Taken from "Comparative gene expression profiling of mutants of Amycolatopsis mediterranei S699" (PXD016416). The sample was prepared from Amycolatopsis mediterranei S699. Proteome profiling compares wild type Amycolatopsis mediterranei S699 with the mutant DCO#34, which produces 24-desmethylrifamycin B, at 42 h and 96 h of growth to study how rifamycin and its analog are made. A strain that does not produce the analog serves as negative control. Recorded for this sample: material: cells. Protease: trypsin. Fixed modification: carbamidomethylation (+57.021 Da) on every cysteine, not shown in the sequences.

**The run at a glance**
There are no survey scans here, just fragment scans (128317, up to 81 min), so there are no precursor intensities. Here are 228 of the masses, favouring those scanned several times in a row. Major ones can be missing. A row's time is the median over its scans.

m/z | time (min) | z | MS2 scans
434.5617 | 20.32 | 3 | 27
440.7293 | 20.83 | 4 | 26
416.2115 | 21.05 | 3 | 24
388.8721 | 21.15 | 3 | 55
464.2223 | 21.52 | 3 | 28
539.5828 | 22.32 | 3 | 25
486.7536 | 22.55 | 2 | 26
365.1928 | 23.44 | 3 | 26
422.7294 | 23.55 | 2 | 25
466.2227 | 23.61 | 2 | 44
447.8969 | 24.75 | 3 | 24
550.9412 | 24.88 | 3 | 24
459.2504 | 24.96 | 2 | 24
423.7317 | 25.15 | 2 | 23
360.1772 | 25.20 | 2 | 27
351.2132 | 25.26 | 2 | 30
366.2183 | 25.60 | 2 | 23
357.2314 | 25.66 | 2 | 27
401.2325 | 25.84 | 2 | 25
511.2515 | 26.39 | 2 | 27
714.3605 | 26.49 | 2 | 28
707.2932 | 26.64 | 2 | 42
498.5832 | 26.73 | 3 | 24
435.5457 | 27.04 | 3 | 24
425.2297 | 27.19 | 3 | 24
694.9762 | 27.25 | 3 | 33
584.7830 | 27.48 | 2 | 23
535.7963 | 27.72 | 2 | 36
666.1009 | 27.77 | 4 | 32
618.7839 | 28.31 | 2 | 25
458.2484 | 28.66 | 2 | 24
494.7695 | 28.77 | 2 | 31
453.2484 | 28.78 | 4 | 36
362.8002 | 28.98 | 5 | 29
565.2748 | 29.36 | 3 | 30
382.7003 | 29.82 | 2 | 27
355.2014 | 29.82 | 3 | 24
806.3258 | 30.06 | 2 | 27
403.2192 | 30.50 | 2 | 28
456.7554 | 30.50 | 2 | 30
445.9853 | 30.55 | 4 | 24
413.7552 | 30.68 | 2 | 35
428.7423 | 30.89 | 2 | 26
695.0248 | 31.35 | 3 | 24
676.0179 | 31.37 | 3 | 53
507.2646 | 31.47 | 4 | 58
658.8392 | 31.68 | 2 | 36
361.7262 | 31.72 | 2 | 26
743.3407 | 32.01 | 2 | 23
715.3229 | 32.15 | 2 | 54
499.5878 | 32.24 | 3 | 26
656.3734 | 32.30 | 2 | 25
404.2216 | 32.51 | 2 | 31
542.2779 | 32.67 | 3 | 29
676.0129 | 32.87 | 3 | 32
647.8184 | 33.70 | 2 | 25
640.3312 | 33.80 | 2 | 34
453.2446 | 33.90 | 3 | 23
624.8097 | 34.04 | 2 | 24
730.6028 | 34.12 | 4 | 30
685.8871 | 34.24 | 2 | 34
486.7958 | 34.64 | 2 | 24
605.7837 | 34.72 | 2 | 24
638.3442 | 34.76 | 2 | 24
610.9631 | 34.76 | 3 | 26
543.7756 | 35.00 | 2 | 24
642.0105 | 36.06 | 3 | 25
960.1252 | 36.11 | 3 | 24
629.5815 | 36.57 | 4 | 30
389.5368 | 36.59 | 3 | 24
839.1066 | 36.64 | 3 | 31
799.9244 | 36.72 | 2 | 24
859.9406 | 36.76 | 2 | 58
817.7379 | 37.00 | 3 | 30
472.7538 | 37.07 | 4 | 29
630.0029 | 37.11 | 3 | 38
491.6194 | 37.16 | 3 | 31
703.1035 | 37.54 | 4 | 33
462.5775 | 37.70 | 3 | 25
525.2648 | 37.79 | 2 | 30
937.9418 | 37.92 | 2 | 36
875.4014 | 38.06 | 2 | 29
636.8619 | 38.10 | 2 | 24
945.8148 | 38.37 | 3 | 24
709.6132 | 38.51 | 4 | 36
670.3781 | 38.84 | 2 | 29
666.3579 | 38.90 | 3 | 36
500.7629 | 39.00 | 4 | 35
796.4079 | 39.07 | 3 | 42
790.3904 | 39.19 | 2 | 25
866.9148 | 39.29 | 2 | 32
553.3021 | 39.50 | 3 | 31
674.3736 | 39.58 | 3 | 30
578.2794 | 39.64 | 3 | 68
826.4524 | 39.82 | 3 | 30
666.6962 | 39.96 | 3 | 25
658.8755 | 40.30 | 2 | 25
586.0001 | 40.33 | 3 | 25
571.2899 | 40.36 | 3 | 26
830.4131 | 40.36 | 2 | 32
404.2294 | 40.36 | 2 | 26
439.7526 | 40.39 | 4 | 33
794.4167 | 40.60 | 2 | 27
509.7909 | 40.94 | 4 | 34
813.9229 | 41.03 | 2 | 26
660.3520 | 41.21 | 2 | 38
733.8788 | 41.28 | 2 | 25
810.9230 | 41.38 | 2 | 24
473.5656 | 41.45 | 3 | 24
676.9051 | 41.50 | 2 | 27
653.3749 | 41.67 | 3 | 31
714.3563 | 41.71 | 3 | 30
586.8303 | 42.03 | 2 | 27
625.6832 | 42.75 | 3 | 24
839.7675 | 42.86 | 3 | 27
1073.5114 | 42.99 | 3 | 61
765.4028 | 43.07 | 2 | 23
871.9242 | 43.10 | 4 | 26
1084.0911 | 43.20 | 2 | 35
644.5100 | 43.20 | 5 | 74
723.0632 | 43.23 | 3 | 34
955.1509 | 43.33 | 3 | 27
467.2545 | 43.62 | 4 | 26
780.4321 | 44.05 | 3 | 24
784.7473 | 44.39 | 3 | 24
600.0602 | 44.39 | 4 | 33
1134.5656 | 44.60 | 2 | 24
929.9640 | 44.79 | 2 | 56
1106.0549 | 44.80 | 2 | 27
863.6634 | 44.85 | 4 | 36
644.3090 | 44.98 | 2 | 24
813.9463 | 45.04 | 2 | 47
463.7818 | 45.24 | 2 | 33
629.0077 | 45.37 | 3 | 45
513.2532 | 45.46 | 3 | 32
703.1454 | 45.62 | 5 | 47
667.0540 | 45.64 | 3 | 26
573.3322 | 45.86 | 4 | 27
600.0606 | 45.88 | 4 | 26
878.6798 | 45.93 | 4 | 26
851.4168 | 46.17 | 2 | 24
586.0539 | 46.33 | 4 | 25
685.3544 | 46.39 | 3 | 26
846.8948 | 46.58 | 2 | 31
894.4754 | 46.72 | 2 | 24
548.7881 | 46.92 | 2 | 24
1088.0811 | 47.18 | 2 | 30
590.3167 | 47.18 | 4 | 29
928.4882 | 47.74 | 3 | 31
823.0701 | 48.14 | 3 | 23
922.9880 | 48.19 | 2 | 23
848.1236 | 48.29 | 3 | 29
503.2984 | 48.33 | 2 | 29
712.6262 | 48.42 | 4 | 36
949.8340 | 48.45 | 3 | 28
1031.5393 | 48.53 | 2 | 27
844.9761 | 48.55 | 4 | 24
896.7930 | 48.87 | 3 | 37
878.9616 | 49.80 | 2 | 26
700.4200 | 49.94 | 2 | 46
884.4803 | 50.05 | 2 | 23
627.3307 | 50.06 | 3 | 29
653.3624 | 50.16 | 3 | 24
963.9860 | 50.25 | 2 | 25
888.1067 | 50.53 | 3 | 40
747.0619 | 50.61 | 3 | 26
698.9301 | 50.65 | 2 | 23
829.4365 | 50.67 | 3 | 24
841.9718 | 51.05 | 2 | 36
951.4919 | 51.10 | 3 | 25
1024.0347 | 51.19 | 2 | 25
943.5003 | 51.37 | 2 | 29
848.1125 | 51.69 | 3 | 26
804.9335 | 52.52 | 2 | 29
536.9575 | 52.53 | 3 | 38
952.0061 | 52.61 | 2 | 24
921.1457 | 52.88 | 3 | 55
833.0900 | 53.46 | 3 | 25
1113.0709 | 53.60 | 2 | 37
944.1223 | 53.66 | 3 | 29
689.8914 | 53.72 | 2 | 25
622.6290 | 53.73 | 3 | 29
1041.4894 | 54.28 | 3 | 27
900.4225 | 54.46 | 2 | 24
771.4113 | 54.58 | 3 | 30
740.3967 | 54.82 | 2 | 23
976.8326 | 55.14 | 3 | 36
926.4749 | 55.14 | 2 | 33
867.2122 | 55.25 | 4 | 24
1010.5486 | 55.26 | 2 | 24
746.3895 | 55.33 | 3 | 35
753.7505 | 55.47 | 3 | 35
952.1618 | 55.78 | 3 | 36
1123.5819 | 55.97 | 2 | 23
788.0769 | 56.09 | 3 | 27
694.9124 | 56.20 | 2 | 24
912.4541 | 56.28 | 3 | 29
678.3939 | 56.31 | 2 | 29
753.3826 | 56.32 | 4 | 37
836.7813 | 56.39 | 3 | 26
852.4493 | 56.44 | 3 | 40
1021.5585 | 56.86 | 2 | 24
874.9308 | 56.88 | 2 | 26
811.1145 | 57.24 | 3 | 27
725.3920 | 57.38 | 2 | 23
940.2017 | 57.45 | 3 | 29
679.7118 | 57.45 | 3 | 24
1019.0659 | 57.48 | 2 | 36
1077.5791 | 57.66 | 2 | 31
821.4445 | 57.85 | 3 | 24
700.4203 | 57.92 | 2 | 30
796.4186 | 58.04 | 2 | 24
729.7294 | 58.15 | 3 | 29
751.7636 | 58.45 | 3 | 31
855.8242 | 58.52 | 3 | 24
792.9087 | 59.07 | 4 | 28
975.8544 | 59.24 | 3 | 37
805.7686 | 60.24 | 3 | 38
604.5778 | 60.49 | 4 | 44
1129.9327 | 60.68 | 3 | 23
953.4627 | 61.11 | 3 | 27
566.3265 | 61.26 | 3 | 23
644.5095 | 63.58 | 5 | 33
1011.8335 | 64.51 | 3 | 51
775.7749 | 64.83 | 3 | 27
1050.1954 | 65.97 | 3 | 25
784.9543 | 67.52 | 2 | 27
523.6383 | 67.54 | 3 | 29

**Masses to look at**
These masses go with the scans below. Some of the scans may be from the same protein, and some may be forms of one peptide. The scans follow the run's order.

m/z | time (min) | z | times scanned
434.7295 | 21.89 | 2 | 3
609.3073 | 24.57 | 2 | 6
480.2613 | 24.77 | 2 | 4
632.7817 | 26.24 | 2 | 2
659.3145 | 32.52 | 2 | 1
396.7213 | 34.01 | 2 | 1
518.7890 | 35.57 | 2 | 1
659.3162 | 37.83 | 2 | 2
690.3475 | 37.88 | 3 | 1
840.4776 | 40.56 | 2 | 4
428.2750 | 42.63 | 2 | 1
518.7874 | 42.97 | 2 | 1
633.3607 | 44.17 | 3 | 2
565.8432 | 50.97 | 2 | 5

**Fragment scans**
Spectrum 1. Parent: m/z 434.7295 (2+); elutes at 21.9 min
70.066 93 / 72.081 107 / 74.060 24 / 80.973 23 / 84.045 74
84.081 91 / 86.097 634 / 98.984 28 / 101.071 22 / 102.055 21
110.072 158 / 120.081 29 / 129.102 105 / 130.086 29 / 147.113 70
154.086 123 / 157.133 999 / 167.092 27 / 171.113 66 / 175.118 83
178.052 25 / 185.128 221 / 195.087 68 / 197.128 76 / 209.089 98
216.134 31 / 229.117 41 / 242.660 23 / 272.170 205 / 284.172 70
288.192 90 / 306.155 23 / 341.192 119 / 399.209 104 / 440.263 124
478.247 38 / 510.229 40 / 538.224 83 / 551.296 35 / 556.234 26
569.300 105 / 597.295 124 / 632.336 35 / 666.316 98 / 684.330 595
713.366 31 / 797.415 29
Candidate: ALDEVGHK, very high
Protein: Delta-aminolevulinic acid dehydratase (RAM_02490, A0A9R0NQW9)
Fragment ions: {"a2": 157.133, "immonium L/I": 86.097, "y6": 684.330, "b2": 185.128, "immonium H": 110.072, "y4": 440.263, "y3": 341.192, "immonium V": 72.081, "y1-H2O": 129.102, "y5": 569.300, "y7^2": 399.209, "y6-H2O": 666.316, "immonium K-NH3": 84.081, "immonium E-H2O": 84.045, "y1": 147.113, "y2": 284.172, "int GH": 195.087, "int LD": 229.117, "y5-H2O": 551.296, "y7": 797.415, "y1-NH3": 130.086, "int GH-CO": 167.092, "immonium E": 102.055}

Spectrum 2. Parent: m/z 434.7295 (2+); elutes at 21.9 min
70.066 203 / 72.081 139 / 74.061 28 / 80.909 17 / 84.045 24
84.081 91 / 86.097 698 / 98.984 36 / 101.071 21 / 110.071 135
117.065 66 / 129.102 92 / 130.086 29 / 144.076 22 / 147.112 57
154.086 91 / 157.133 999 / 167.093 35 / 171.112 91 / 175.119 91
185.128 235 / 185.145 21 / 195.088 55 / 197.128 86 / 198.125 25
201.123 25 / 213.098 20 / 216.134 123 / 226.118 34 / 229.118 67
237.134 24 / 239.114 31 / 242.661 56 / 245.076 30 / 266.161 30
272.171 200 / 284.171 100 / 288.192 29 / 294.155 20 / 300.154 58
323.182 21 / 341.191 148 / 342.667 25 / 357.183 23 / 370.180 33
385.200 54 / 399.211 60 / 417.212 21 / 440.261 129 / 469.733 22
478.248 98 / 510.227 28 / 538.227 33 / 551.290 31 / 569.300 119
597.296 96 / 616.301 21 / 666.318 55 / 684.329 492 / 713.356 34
Same precursor as scan 1 and at about the same time. The peaks in common include scan 1's b2, y1, y2, y3, y4, y5, y6 and y7^2.
Candidate: ALDEVGHK, very high
Protein: Delta-aminolevulinic acid dehydratase (RAM_02490, A0A9R0NQW9)
Fragment ions: {"a2": 157.133, "immonium L/I": 86.097, "y6": 684.329, "b2": 185.128, "y3": 341.191, "immonium V": 72.081, "immonium H": 110.071, "y4": 440.261, "y5": 569.300, "y2": 284.171, "y1-H2O": 129.102, "immonium K-NH3": 84.081, "int LD": 229.118, "y7^2": 399.211, "b3": 300.154, "y1": 147.112, "int GH": 195.088, "y6-H2O": 666.318, "int GH-CO": 167.093, "y5-H2O": 551.290, "y2-H2O": 266.161, "int DE": 245.076, "y1-NH3": 130.086, "y6^2": 342.667, "int LD-CO": 201.123, "immonium E-H2O": 84.045, "y3-H2O": 323.182, "int VGH": 294.155}

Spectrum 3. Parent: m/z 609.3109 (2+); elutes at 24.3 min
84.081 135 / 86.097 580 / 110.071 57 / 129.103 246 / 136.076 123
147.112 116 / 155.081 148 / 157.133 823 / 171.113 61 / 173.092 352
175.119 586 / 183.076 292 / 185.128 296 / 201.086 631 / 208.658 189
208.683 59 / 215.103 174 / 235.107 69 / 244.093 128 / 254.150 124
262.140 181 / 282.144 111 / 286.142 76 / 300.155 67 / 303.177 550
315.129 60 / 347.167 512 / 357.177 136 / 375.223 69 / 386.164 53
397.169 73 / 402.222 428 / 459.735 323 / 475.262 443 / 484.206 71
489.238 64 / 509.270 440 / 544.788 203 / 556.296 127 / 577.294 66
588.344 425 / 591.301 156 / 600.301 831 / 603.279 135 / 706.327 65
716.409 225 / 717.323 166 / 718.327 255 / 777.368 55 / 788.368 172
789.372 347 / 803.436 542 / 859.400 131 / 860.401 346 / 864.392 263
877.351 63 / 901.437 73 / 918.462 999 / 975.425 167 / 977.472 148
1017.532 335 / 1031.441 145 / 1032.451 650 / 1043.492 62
Candidate: EAVDSQLKGDR, very high
Protein: Delta-aminolevulinic acid dehydratase (RAM_02490, A0A9R0NQW9)
Fragment ions: {"y8": 918.462, "precursor-H2O^2": 600.301, "b2": 201.086, "y1": 175.119, "immonium L/I": 86.097, "y7": 803.436, "y3": 347.167, "y4": 475.262, "y9^2": 509.270, "y7^2": 402.222, "y5": 588.344, "a2": 173.092, "y9": 1017.532, "y8^2": 459.735, "b2-H2O": 183.076, "y6": 716.409, "y10^2": 544.788, "int VD": 215.103, "immonium K-NH3": 84.081, "b3-H2O": 282.144, "b4-H2O": 397.169, "y8-NH3": 901.437, "b5-H2O": 484.206, "b3": 300.155, "b10": 1043.492, "int AV": 171.113}
Probable second peptide in the scan: ALGDAANNADQR, 2+, precursor 608.29. Ions: b2 185.128, y2 303.177, b4 357.177, y4 489.238, y5 603.279, y6 717.323, y7 788.368, y8 859.400

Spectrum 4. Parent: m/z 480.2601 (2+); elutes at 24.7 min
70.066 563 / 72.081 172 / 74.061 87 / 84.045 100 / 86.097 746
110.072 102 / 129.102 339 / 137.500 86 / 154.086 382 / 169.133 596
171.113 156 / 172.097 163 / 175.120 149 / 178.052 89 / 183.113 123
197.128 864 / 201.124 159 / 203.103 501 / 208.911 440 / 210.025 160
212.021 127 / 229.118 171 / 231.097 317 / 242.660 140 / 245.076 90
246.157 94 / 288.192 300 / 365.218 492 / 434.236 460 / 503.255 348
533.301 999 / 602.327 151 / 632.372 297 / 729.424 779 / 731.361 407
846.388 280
Candidate: TEPVVTSAR, very high
Protein: Oxidoreductase (RAM_02830, A0A9R0U600)
Fragment ions: {"y5": 533.301, "int PV": 197.128, "y7": 729.424, "int PV-CO": 169.133, "immonium P": 70.066, "a2": 203.103, "y7^2": 365.218, "y4": 434.236, "b2": 231.097, "y6": 632.372, "immonium V": 72.081, "int VT": 201.124, "y1": 175.120, "int VT-H2O": 183.113, "immonium E-H2O": 84.045, "y2": 246.157, "a1": 74.061}

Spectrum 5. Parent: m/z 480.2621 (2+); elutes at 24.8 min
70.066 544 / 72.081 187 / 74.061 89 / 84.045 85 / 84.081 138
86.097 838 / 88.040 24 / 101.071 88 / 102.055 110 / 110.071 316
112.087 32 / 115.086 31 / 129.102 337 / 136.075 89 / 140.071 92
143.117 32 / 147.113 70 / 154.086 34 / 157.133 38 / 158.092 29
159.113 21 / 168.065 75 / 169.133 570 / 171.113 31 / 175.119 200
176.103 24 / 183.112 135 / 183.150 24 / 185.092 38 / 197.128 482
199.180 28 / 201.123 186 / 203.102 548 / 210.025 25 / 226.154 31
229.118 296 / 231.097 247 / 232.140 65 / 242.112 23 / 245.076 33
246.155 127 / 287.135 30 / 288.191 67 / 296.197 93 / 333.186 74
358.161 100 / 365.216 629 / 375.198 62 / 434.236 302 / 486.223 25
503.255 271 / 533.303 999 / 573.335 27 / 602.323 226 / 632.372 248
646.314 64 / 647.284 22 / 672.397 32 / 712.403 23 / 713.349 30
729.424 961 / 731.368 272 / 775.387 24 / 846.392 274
Same precursor as scan 4 and at about the same time. Shared peaks include that scan's b2, y1, y2, y4, y5, y6, y7 and y7^2.
Candidate: TEPVVTSAR, very high
Protein: Oxidoreductase (RAM_02830, A0A9R0U600)
Fragment ions: {"y5": 533.303, "y7": 729.424, "y7^2": 365.216, "int PV-CO": 169.133, "a2": 203.102, "immonium P": 70.066, "int PV": 197.128, "y4": 434.236, "y6": 632.372, "b2": 231.097, "y1": 175.119, "immonium V": 72.081, "int VT": 201.123, "int VT-H2O": 183.112, "y2": 246.155, "immonium E": 102.055, "int PVV": 296.197, "a1": 74.061, "immonium E-H2O": 84.045, "y3": 333.186, "immonium R-NH3": 112.087, "y1-NH3": 158.092, "y7-NH3": 712.403}
Probable second peptide in the scan: LDEVQEAR, 2+, precursor 480.24. Ions: b2 229.118, b3 358.161, y3 375.198, y4 503.255, y5 602.323, y6 731.368, y7 846.392

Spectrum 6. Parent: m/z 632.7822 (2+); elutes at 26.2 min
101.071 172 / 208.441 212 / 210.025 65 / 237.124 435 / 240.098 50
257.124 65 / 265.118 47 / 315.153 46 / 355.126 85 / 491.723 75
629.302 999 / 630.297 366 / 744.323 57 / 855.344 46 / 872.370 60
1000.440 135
Candidate: TYQQDPGNGRE, high
Protein: Delta-aminolevulinic acid dehydratase (RAM_02490, A0A9R0NQW9)
Fragment ions: {"y6": 629.302, "a2": 237.124, "immonium Q": 101.071, "y9": 1000.440, "y9-H2O^2": 491.723, "int QQ": 257.124, "y8": 872.370, "y7": 744.323, "b2": 265.118, "y8-NH3": 855.344, "y6^2": 315.153}

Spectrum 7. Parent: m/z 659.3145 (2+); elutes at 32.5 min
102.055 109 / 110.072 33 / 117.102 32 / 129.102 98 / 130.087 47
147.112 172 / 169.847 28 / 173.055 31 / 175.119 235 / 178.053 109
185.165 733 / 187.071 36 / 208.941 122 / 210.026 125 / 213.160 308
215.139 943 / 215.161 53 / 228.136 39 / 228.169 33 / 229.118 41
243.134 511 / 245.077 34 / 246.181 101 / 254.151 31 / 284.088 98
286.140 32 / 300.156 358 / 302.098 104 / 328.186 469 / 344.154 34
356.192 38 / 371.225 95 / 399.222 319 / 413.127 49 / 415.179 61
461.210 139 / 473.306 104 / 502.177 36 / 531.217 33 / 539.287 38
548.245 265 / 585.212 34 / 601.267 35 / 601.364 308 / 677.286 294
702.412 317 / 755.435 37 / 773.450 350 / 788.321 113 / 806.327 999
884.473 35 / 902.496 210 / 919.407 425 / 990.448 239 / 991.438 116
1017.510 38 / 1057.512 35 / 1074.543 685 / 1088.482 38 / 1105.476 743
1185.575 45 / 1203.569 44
Candidate: VLDAIEESGNDR, high
Protein: Oxidoreductase (RAM_02830, A0A9R0U600)
Fragment ions: {"y7": 806.327, "y10": 1105.476, "a2": 185.165, "b3": 328.186, "y8": 919.407, "b4": 399.222, "b2": 213.160, "y6": 677.286, "y5": 548.245, "y9": 990.448, "y1": 175.119, "y4": 461.210, "y7-H2O": 788.321, "immonium E": 102.055, "int LD": 229.118, "int DA": 187.071, "y11-NH3^2": 601.267, "y5-NH3": 531.217}
Probable second peptide in the scan: LEGDEATGANIVK, 2+, precursor 658.84. Ions: y1 147.112, b2 243.134, y2 246.181, b3 300.156, y4 473.306, y6 601.364, y7 702.412, y8 773.450, y9 902.496, y11 1074.543

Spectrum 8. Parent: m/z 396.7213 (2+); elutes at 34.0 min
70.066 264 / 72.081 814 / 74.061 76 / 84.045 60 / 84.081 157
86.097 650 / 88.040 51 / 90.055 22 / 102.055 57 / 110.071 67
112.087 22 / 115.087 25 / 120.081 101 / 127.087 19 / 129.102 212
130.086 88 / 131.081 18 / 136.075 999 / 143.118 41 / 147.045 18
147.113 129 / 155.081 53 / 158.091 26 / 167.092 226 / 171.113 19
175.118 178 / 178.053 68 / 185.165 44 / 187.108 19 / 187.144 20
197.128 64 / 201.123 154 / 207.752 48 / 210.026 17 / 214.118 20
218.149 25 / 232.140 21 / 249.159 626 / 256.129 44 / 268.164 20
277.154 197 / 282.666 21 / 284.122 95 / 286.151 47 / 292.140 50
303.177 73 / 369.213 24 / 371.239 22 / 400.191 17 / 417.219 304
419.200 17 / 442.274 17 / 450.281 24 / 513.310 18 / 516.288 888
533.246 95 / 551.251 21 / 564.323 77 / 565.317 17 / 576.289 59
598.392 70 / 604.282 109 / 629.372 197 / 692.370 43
Candidate: YLVNAGR, very high
Protein: Oxidoreductase (RAM_02830, A0A9R0U600)
Fragment ions: {"immonium Y": 136.075, "y5": 516.288, "immonium V": 72.081, "immonium L/I": 86.097, "a2": 249.159, "y4": 417.219, "y6": 629.372, "b2": 277.154, "y1": 175.118, "y3": 303.177, "y3-NH3": 286.151, "y1-NH3": 158.091, "immonium R-NH3": 112.087, "y2": 232.140, "int VN": 214.118, "y4-NH3": 400.191}

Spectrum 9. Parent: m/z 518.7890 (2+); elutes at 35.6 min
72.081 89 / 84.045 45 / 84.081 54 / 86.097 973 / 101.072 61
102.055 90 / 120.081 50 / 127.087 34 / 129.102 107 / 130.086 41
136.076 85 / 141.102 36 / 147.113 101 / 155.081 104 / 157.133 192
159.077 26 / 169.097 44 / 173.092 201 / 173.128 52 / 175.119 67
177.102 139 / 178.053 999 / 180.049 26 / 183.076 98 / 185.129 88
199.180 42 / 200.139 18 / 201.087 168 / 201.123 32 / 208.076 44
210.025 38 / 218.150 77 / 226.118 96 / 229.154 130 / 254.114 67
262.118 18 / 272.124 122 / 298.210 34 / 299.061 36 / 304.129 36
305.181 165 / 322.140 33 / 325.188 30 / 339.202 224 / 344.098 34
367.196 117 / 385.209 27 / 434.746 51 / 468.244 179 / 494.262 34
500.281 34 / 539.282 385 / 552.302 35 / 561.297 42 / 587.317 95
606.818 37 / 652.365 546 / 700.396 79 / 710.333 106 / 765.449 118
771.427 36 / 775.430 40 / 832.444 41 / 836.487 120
Candidate: EAAILAYSAK, very high
Protein: Delta-aminolevulinic acid dehydratase (RAM_02490, A0A9R0NQW9)
Fragment ions: {"immonium L/I": 86.097, "y6": 652.365, "y5": 539.282, "a2": 173.092, "int AI-CO": 157.133, "y4": 468.244, "b2": 201.087, "y3": 305.181, "b3": 272.124, "y8": 836.487, "y7": 765.449, "b4-H2O": 367.196, "y1-H2O": 129.102, "y1": 147.113, "b2-H2O": 183.076, "a1": 102.055, "int AI": 185.129, "immonium Y": 136.076, "y2": 218.150, "b3-H2O": 254.114, "immonium K-NH3": 84.081, "immonium E-H2O": 84.045, "y1-NH3": 130.086, "int AYS-H2O": 304.129, "int AIL": 298.210, "int AYS": 322.140, "y2-NH3": 201.123, "b4": 385.209, "int SA": 159.077, "y2-H2O": 200.139}

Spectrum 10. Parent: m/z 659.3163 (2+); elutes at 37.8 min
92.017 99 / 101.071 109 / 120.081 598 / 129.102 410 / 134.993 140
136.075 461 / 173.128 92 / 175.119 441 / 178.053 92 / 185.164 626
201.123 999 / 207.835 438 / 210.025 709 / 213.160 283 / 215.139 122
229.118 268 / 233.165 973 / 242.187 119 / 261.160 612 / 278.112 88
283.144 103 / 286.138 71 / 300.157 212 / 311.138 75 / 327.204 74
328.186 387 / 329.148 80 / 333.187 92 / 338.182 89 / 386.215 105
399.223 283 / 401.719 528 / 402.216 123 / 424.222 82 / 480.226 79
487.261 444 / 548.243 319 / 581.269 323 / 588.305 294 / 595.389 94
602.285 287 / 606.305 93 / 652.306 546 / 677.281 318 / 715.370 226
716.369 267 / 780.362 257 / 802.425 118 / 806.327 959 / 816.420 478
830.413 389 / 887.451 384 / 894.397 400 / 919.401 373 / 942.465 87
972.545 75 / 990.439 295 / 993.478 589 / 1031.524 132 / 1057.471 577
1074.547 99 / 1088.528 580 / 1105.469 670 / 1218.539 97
Same precursor as scan 7, but 5 min later. The peaks in common include scan 7's b4, y1, y5, y6, y7, y8, y9 and y10.
Candidate: VLDAIEESGNDR, very high
Protein: Oxidoreductase (RAM_02830, A0A9R0U600)
Fragment ions: {"y7": 806.327, "y10": 1105.469, "a2": 185.164, "y1": 175.119, "b3": 328.186, "y8": 919.401, "y5": 548.243, "y6": 677.281, "y9": 990.439, "b2": 213.160, "b4": 399.223, "int LDA": 300.157, "y11": 1218.539}

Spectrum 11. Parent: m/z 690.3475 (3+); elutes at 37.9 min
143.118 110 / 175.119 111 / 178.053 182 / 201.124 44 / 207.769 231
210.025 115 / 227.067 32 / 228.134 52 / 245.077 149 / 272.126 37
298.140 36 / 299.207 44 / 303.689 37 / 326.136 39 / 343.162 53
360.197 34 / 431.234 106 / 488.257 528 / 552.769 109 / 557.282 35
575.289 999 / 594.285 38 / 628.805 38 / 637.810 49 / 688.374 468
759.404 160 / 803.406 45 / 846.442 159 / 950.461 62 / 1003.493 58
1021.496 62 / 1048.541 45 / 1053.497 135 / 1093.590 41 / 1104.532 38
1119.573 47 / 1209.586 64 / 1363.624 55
Candidate: EDVQLEHVATTSALSGANAR, very high
Protein: Oxidoreductase (RAM_02830, A0A9R0U600)
Fragment ions: {"y6": 575.289, "y5": 488.257, "y7": 688.374, "y8": 759.404, "y9": 846.442, "b2": 245.077, "y1": 175.119, "b10-H2O^2": 552.769, "y4": 431.234, "b8": 950.461, "b9": 1021.496, "int DVQ": 343.162, "int VQ": 228.134, "y12": 1119.573, "y11": 1048.541, "int LS": 201.124, "b3-H2O": 326.136, "b10-H2O": 1104.532, "y6-H2O": 557.282, "y3": 360.197, "b2-H2O": 227.067}

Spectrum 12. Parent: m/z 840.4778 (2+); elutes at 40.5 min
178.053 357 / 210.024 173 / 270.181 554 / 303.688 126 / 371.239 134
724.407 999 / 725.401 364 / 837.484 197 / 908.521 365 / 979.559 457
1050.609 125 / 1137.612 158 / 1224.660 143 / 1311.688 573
Candidate: VGLVSSSAAALPAGQPVR, very high
Protein: Oxidoreductase (RAM_02830, A0A9R0U600)
Fragment ions: {"y7": 724.407, "y14": 1311.688, "b3": 270.181, "y10": 979.559, "y9": 908.521, "y8": 837.484, "y12": 1137.612, "y13": 1224.660, "y3": 371.239, "y11": 1050.609}

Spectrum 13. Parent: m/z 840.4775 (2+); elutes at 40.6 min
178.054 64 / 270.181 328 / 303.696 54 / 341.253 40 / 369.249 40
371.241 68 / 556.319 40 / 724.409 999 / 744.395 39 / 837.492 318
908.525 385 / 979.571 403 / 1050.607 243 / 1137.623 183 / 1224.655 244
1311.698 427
The same precursor as scan 12 and at about the same time. Recurring here: that scan's y7, y8, y9, y10, y11, y12, y13 and y14.
Candidate: VGLVSSSAAALPAGQPVR, very high
Protein: Oxidoreductase (RAM_02830, A0A9R0U600)
Fragment ions: {"y7": 724.409, "y14": 1311.698, "y10": 979.571, "y9": 908.525, "b3": 270.181, "y8": 837.492, "y13": 1224.655, "y11": 1050.607, "y12": 1137.623, "y3": 371.241, "a4": 341.253, "y5": 556.319, "b4": 369.249}

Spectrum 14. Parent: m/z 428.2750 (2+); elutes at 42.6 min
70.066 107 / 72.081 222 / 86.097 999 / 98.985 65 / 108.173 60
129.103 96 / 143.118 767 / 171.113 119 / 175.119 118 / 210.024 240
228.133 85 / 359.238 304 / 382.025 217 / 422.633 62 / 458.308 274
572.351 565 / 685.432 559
Candidate: GILNVALR, very high
Protein: Delta-aminolevulinic acid dehydratase (RAM_02490, A0A9R0NQW9)
Fragment ions: {"immonium L/I": 86.097, "a2": 143.118, "y5": 572.351, "y6": 685.432, "y3": 359.238, "y4": 458.308, "immonium V": 72.081, "b2": 171.113, "y1": 175.119, "int LN": 228.133}

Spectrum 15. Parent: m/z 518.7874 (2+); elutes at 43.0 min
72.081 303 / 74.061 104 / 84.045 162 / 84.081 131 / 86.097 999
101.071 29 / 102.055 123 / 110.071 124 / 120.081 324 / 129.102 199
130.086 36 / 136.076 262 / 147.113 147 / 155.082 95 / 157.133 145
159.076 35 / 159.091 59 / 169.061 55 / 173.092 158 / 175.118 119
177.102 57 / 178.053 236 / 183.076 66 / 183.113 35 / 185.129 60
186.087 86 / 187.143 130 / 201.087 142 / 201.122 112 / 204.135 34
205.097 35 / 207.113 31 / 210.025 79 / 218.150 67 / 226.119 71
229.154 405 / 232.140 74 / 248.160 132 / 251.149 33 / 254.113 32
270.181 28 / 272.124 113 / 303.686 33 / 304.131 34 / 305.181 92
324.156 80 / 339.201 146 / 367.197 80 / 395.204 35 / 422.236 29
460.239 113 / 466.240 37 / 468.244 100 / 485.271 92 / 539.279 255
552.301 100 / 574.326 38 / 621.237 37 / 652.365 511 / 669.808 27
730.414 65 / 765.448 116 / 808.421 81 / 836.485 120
Same precursor as scan 9, but 7 min later. Recurring here: that scan's y1, y2, y3, y4, y5, y6, y7 and y8.
Candidate: EAAILAYSAK, very high
Protein: Delta-aminolevulinic acid dehydratase (RAM_02490, A0A9R0NQW9)
Fragment ions: {"immonium L/I": 86.097, "y6": 652.365, "immonium Y": 136.076, "y5": 539.279, "y1-H2O": 129.102, "immonium E-H2O": 84.045, "a2": 173.092, "y1": 147.113, "int AI-CO": 157.133, "b2": 201.087, "immonium K-NH3": 84.081, "a1": 102.055, "y8": 836.485, "y7": 765.448, "b3": 272.124, "y2-NH3": 201.122, "y4": 468.244, "y3": 305.181, "b4-H2O": 367.197, "y2": 218.150, "b2-H2O": 183.076, "int AI": 185.129, "y1-NH3": 130.086, "int SA": 159.076, "b3-H2O": 254.113}

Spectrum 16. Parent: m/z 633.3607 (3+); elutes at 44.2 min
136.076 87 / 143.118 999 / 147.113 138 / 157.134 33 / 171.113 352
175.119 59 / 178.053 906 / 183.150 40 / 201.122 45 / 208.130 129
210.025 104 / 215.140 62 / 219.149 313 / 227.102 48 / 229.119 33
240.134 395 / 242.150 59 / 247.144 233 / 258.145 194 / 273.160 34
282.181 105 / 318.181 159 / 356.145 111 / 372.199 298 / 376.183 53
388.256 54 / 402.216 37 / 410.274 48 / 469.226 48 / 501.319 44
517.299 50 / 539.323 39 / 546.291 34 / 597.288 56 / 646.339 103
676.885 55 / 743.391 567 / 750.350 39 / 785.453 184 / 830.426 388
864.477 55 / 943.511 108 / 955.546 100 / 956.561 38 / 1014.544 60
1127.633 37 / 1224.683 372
Candidate: AVFVEKPLALSPEELQK, very high
Protein: Oxidoreductase (RAM_02830, A0A9R0U600)
Fragment ions: {"a2": 143.118, "y6": 743.391, "y7": 830.426, "y11": 1224.683, "b2": 171.113, "int VF-CO": 219.149, "y6^2": 372.199, "int VF": 247.144, "y2-NH3": 258.145, "b3": 318.181, "y1": 147.113, "int PEE": 356.145, "y8": 943.511, "int PLA": 282.181, "y5": 646.339, "b9": 955.546, "y9": 1014.544, "int LQ": 242.150, "int PEELQ": 597.288, "y15^2": 864.477, "y12^2": 676.885, "y3": 388.256, "int FVE": 376.183, "y4": 517.299, "int PEEL": 469.226, "int KPLA": 410.274, "int PE": 227.102, "int LS": 201.122, "y10": 1127.633, "b5": 546.291, "int VE": 229.119}

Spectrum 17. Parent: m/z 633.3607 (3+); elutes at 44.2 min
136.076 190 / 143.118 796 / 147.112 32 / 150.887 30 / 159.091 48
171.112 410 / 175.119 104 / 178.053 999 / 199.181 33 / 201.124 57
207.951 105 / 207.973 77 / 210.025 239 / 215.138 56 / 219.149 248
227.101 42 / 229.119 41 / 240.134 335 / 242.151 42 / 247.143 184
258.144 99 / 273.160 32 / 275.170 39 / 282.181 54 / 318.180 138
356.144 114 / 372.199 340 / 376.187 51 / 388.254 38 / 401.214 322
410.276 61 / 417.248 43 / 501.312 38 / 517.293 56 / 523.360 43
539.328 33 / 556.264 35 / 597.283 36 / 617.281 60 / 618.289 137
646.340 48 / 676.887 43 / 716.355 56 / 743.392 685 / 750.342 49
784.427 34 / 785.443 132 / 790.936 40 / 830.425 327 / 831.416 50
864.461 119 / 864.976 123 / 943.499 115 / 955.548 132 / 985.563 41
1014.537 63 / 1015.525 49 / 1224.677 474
The same precursor as scan 16 and at about the same time. The peaks in common include scan 16's y5, y6, y6^2, y7, y8, y9, y11 and y12^2.
Candidate: AVFVEKPLALSPEELQK, very high
Protein: Oxidoreductase (RAM_02830, A0A9R0U600)
Fragment ions: {"a2": 143.118, "y6": 743.392, "y11": 1224.677, "b2": 171.112, "y6^2": 372.199, "y7": 830.425, "int VF-CO": 219.149, "int VF": 247.143, "b3": 318.180, "b9": 955.548, "y8": 943.499, "int PEE": 356.144, "y2-NH3": 258.144, "y9": 1014.537, "int KPLA": 410.276, "int LS": 201.124, "y4": 517.293, "int PLA": 282.181, "int FVE": 376.187, "y5": 646.340, "b4": 417.248, "y12^2": 676.887, "int PE": 227.101, "int LQ": 242.151, "int VE": 229.119, "y14^2": 790.936, "y2": 275.170, "y3": 388.254, "int PEELQ": 597.283, "y1": 147.112}

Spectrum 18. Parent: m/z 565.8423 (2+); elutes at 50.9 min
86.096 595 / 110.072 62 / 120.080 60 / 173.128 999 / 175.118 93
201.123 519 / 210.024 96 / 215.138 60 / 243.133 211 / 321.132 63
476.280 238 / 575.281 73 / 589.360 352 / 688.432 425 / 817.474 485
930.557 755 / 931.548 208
Candidate: TVLEVLTSIR, very high
Protein: Delta-aminolevulinic acid dehydratase (RAM_02490, A0A9R0NQW9)
Fragment ions: {"a2": 173.128, "y8": 930.557, "immonium L/I": 86.096, "b2": 201.123, "y7": 817.474, "y6": 688.432, "y5": 589.360, "y4": 476.280, "int LE": 243.133, "y1": 175.118, "int LT": 215.138}

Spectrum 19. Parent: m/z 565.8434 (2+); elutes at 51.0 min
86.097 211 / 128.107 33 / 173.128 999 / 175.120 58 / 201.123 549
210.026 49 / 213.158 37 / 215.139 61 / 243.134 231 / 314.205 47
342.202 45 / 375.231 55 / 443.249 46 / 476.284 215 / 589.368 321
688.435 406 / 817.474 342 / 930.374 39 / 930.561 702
Same precursor as scan 18 and at about the same time. Recurring here: scan 18's b2, y1, y4, y5, y6, y7 and y8.
Candidate: TVLEVLTSIR, very high
Protein: Delta-aminolevulinic acid dehydratase (RAM_02490, A0A9R0NQW9)
Fragment ions: {"a2": 173.128, "y8": 930.561, "b2": 201.123, "y6": 688.435, "y7": 817.474, "y5": 589.368, "int LE": 243.134, "y4": 476.284, "immonium L/I": 86.097, "int LT": 215.139, "y1": 175.120, "y3": 375.231, "b3": 314.205, "b4": 443.249, "int VLE": 342.202, "int VL": 213.158}

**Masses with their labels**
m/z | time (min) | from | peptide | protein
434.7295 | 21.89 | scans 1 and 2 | ALDEVGHK | Delta-aminolevulinic acid dehydratase (A0A9R0NQW9)
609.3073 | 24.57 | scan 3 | EAVDSQLKGDR | Delta-aminolevulinic acid dehydratase (A0A9R0NQW9)
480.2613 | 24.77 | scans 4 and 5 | TEPVVTSAR | Oxidoreductase (A0A9R0U600)
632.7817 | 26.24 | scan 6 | TYQQDPGNGRE | Delta-aminolevulinic acid dehydratase (A0A9R0NQW9)
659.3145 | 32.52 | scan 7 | VLDAIEESGNDR | Oxidoreductase (A0A9R0U600)
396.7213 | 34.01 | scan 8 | YLVNAGR | Oxidoreductase (A0A9R0U600)
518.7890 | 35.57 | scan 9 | EAAILAYSAK | Delta-aminolevulinic acid dehydratase (A0A9R0NQW9)
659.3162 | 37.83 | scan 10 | VLDAIEESGNDR | Oxidoreductase (A0A9R0U600)
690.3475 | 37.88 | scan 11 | EDVQLEHVATTSALSGANAR | Oxidoreductase (A0A9R0U600)
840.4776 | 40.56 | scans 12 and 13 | VGLVSSSAAALPAGQPVR | Oxidoreductase (A0A9R0U600)
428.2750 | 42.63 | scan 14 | GILNVALR | Delta-aminolevulinic acid dehydratase (A0A9R0NQW9)
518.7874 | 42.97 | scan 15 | EAAILAYSAK | Delta-aminolevulinic acid dehydratase (A0A9R0NQW9)
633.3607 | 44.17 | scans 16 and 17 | AVFVEKPLALSPEELQK | Oxidoreductase (A0A9R0U600)
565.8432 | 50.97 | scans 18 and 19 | TVLEVLTSIR | Delta-aminolevulinic acid dehydratase (A0A9R0NQW9)

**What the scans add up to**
- Scans 1, 2, 3, 6, 9, 14, 15, 18 and 19: 6 peptides of Delta-aminolevulinic acid dehydratase (RAM_02490, A0A9R0NQW9). These scans cover residues 81-88, 164-181, 192-202, 204-214 and 279-288 of its 308 residues.
- Scans 4, 5, 7, 8, 10, 11, 12, 13, 16 and 17: 6 peptides of Oxidoreductase (RAM_02830, A0A9R0U600). These scans cover residues 379-405, 427-446, 492-520 and 551-557 of its 725 residues.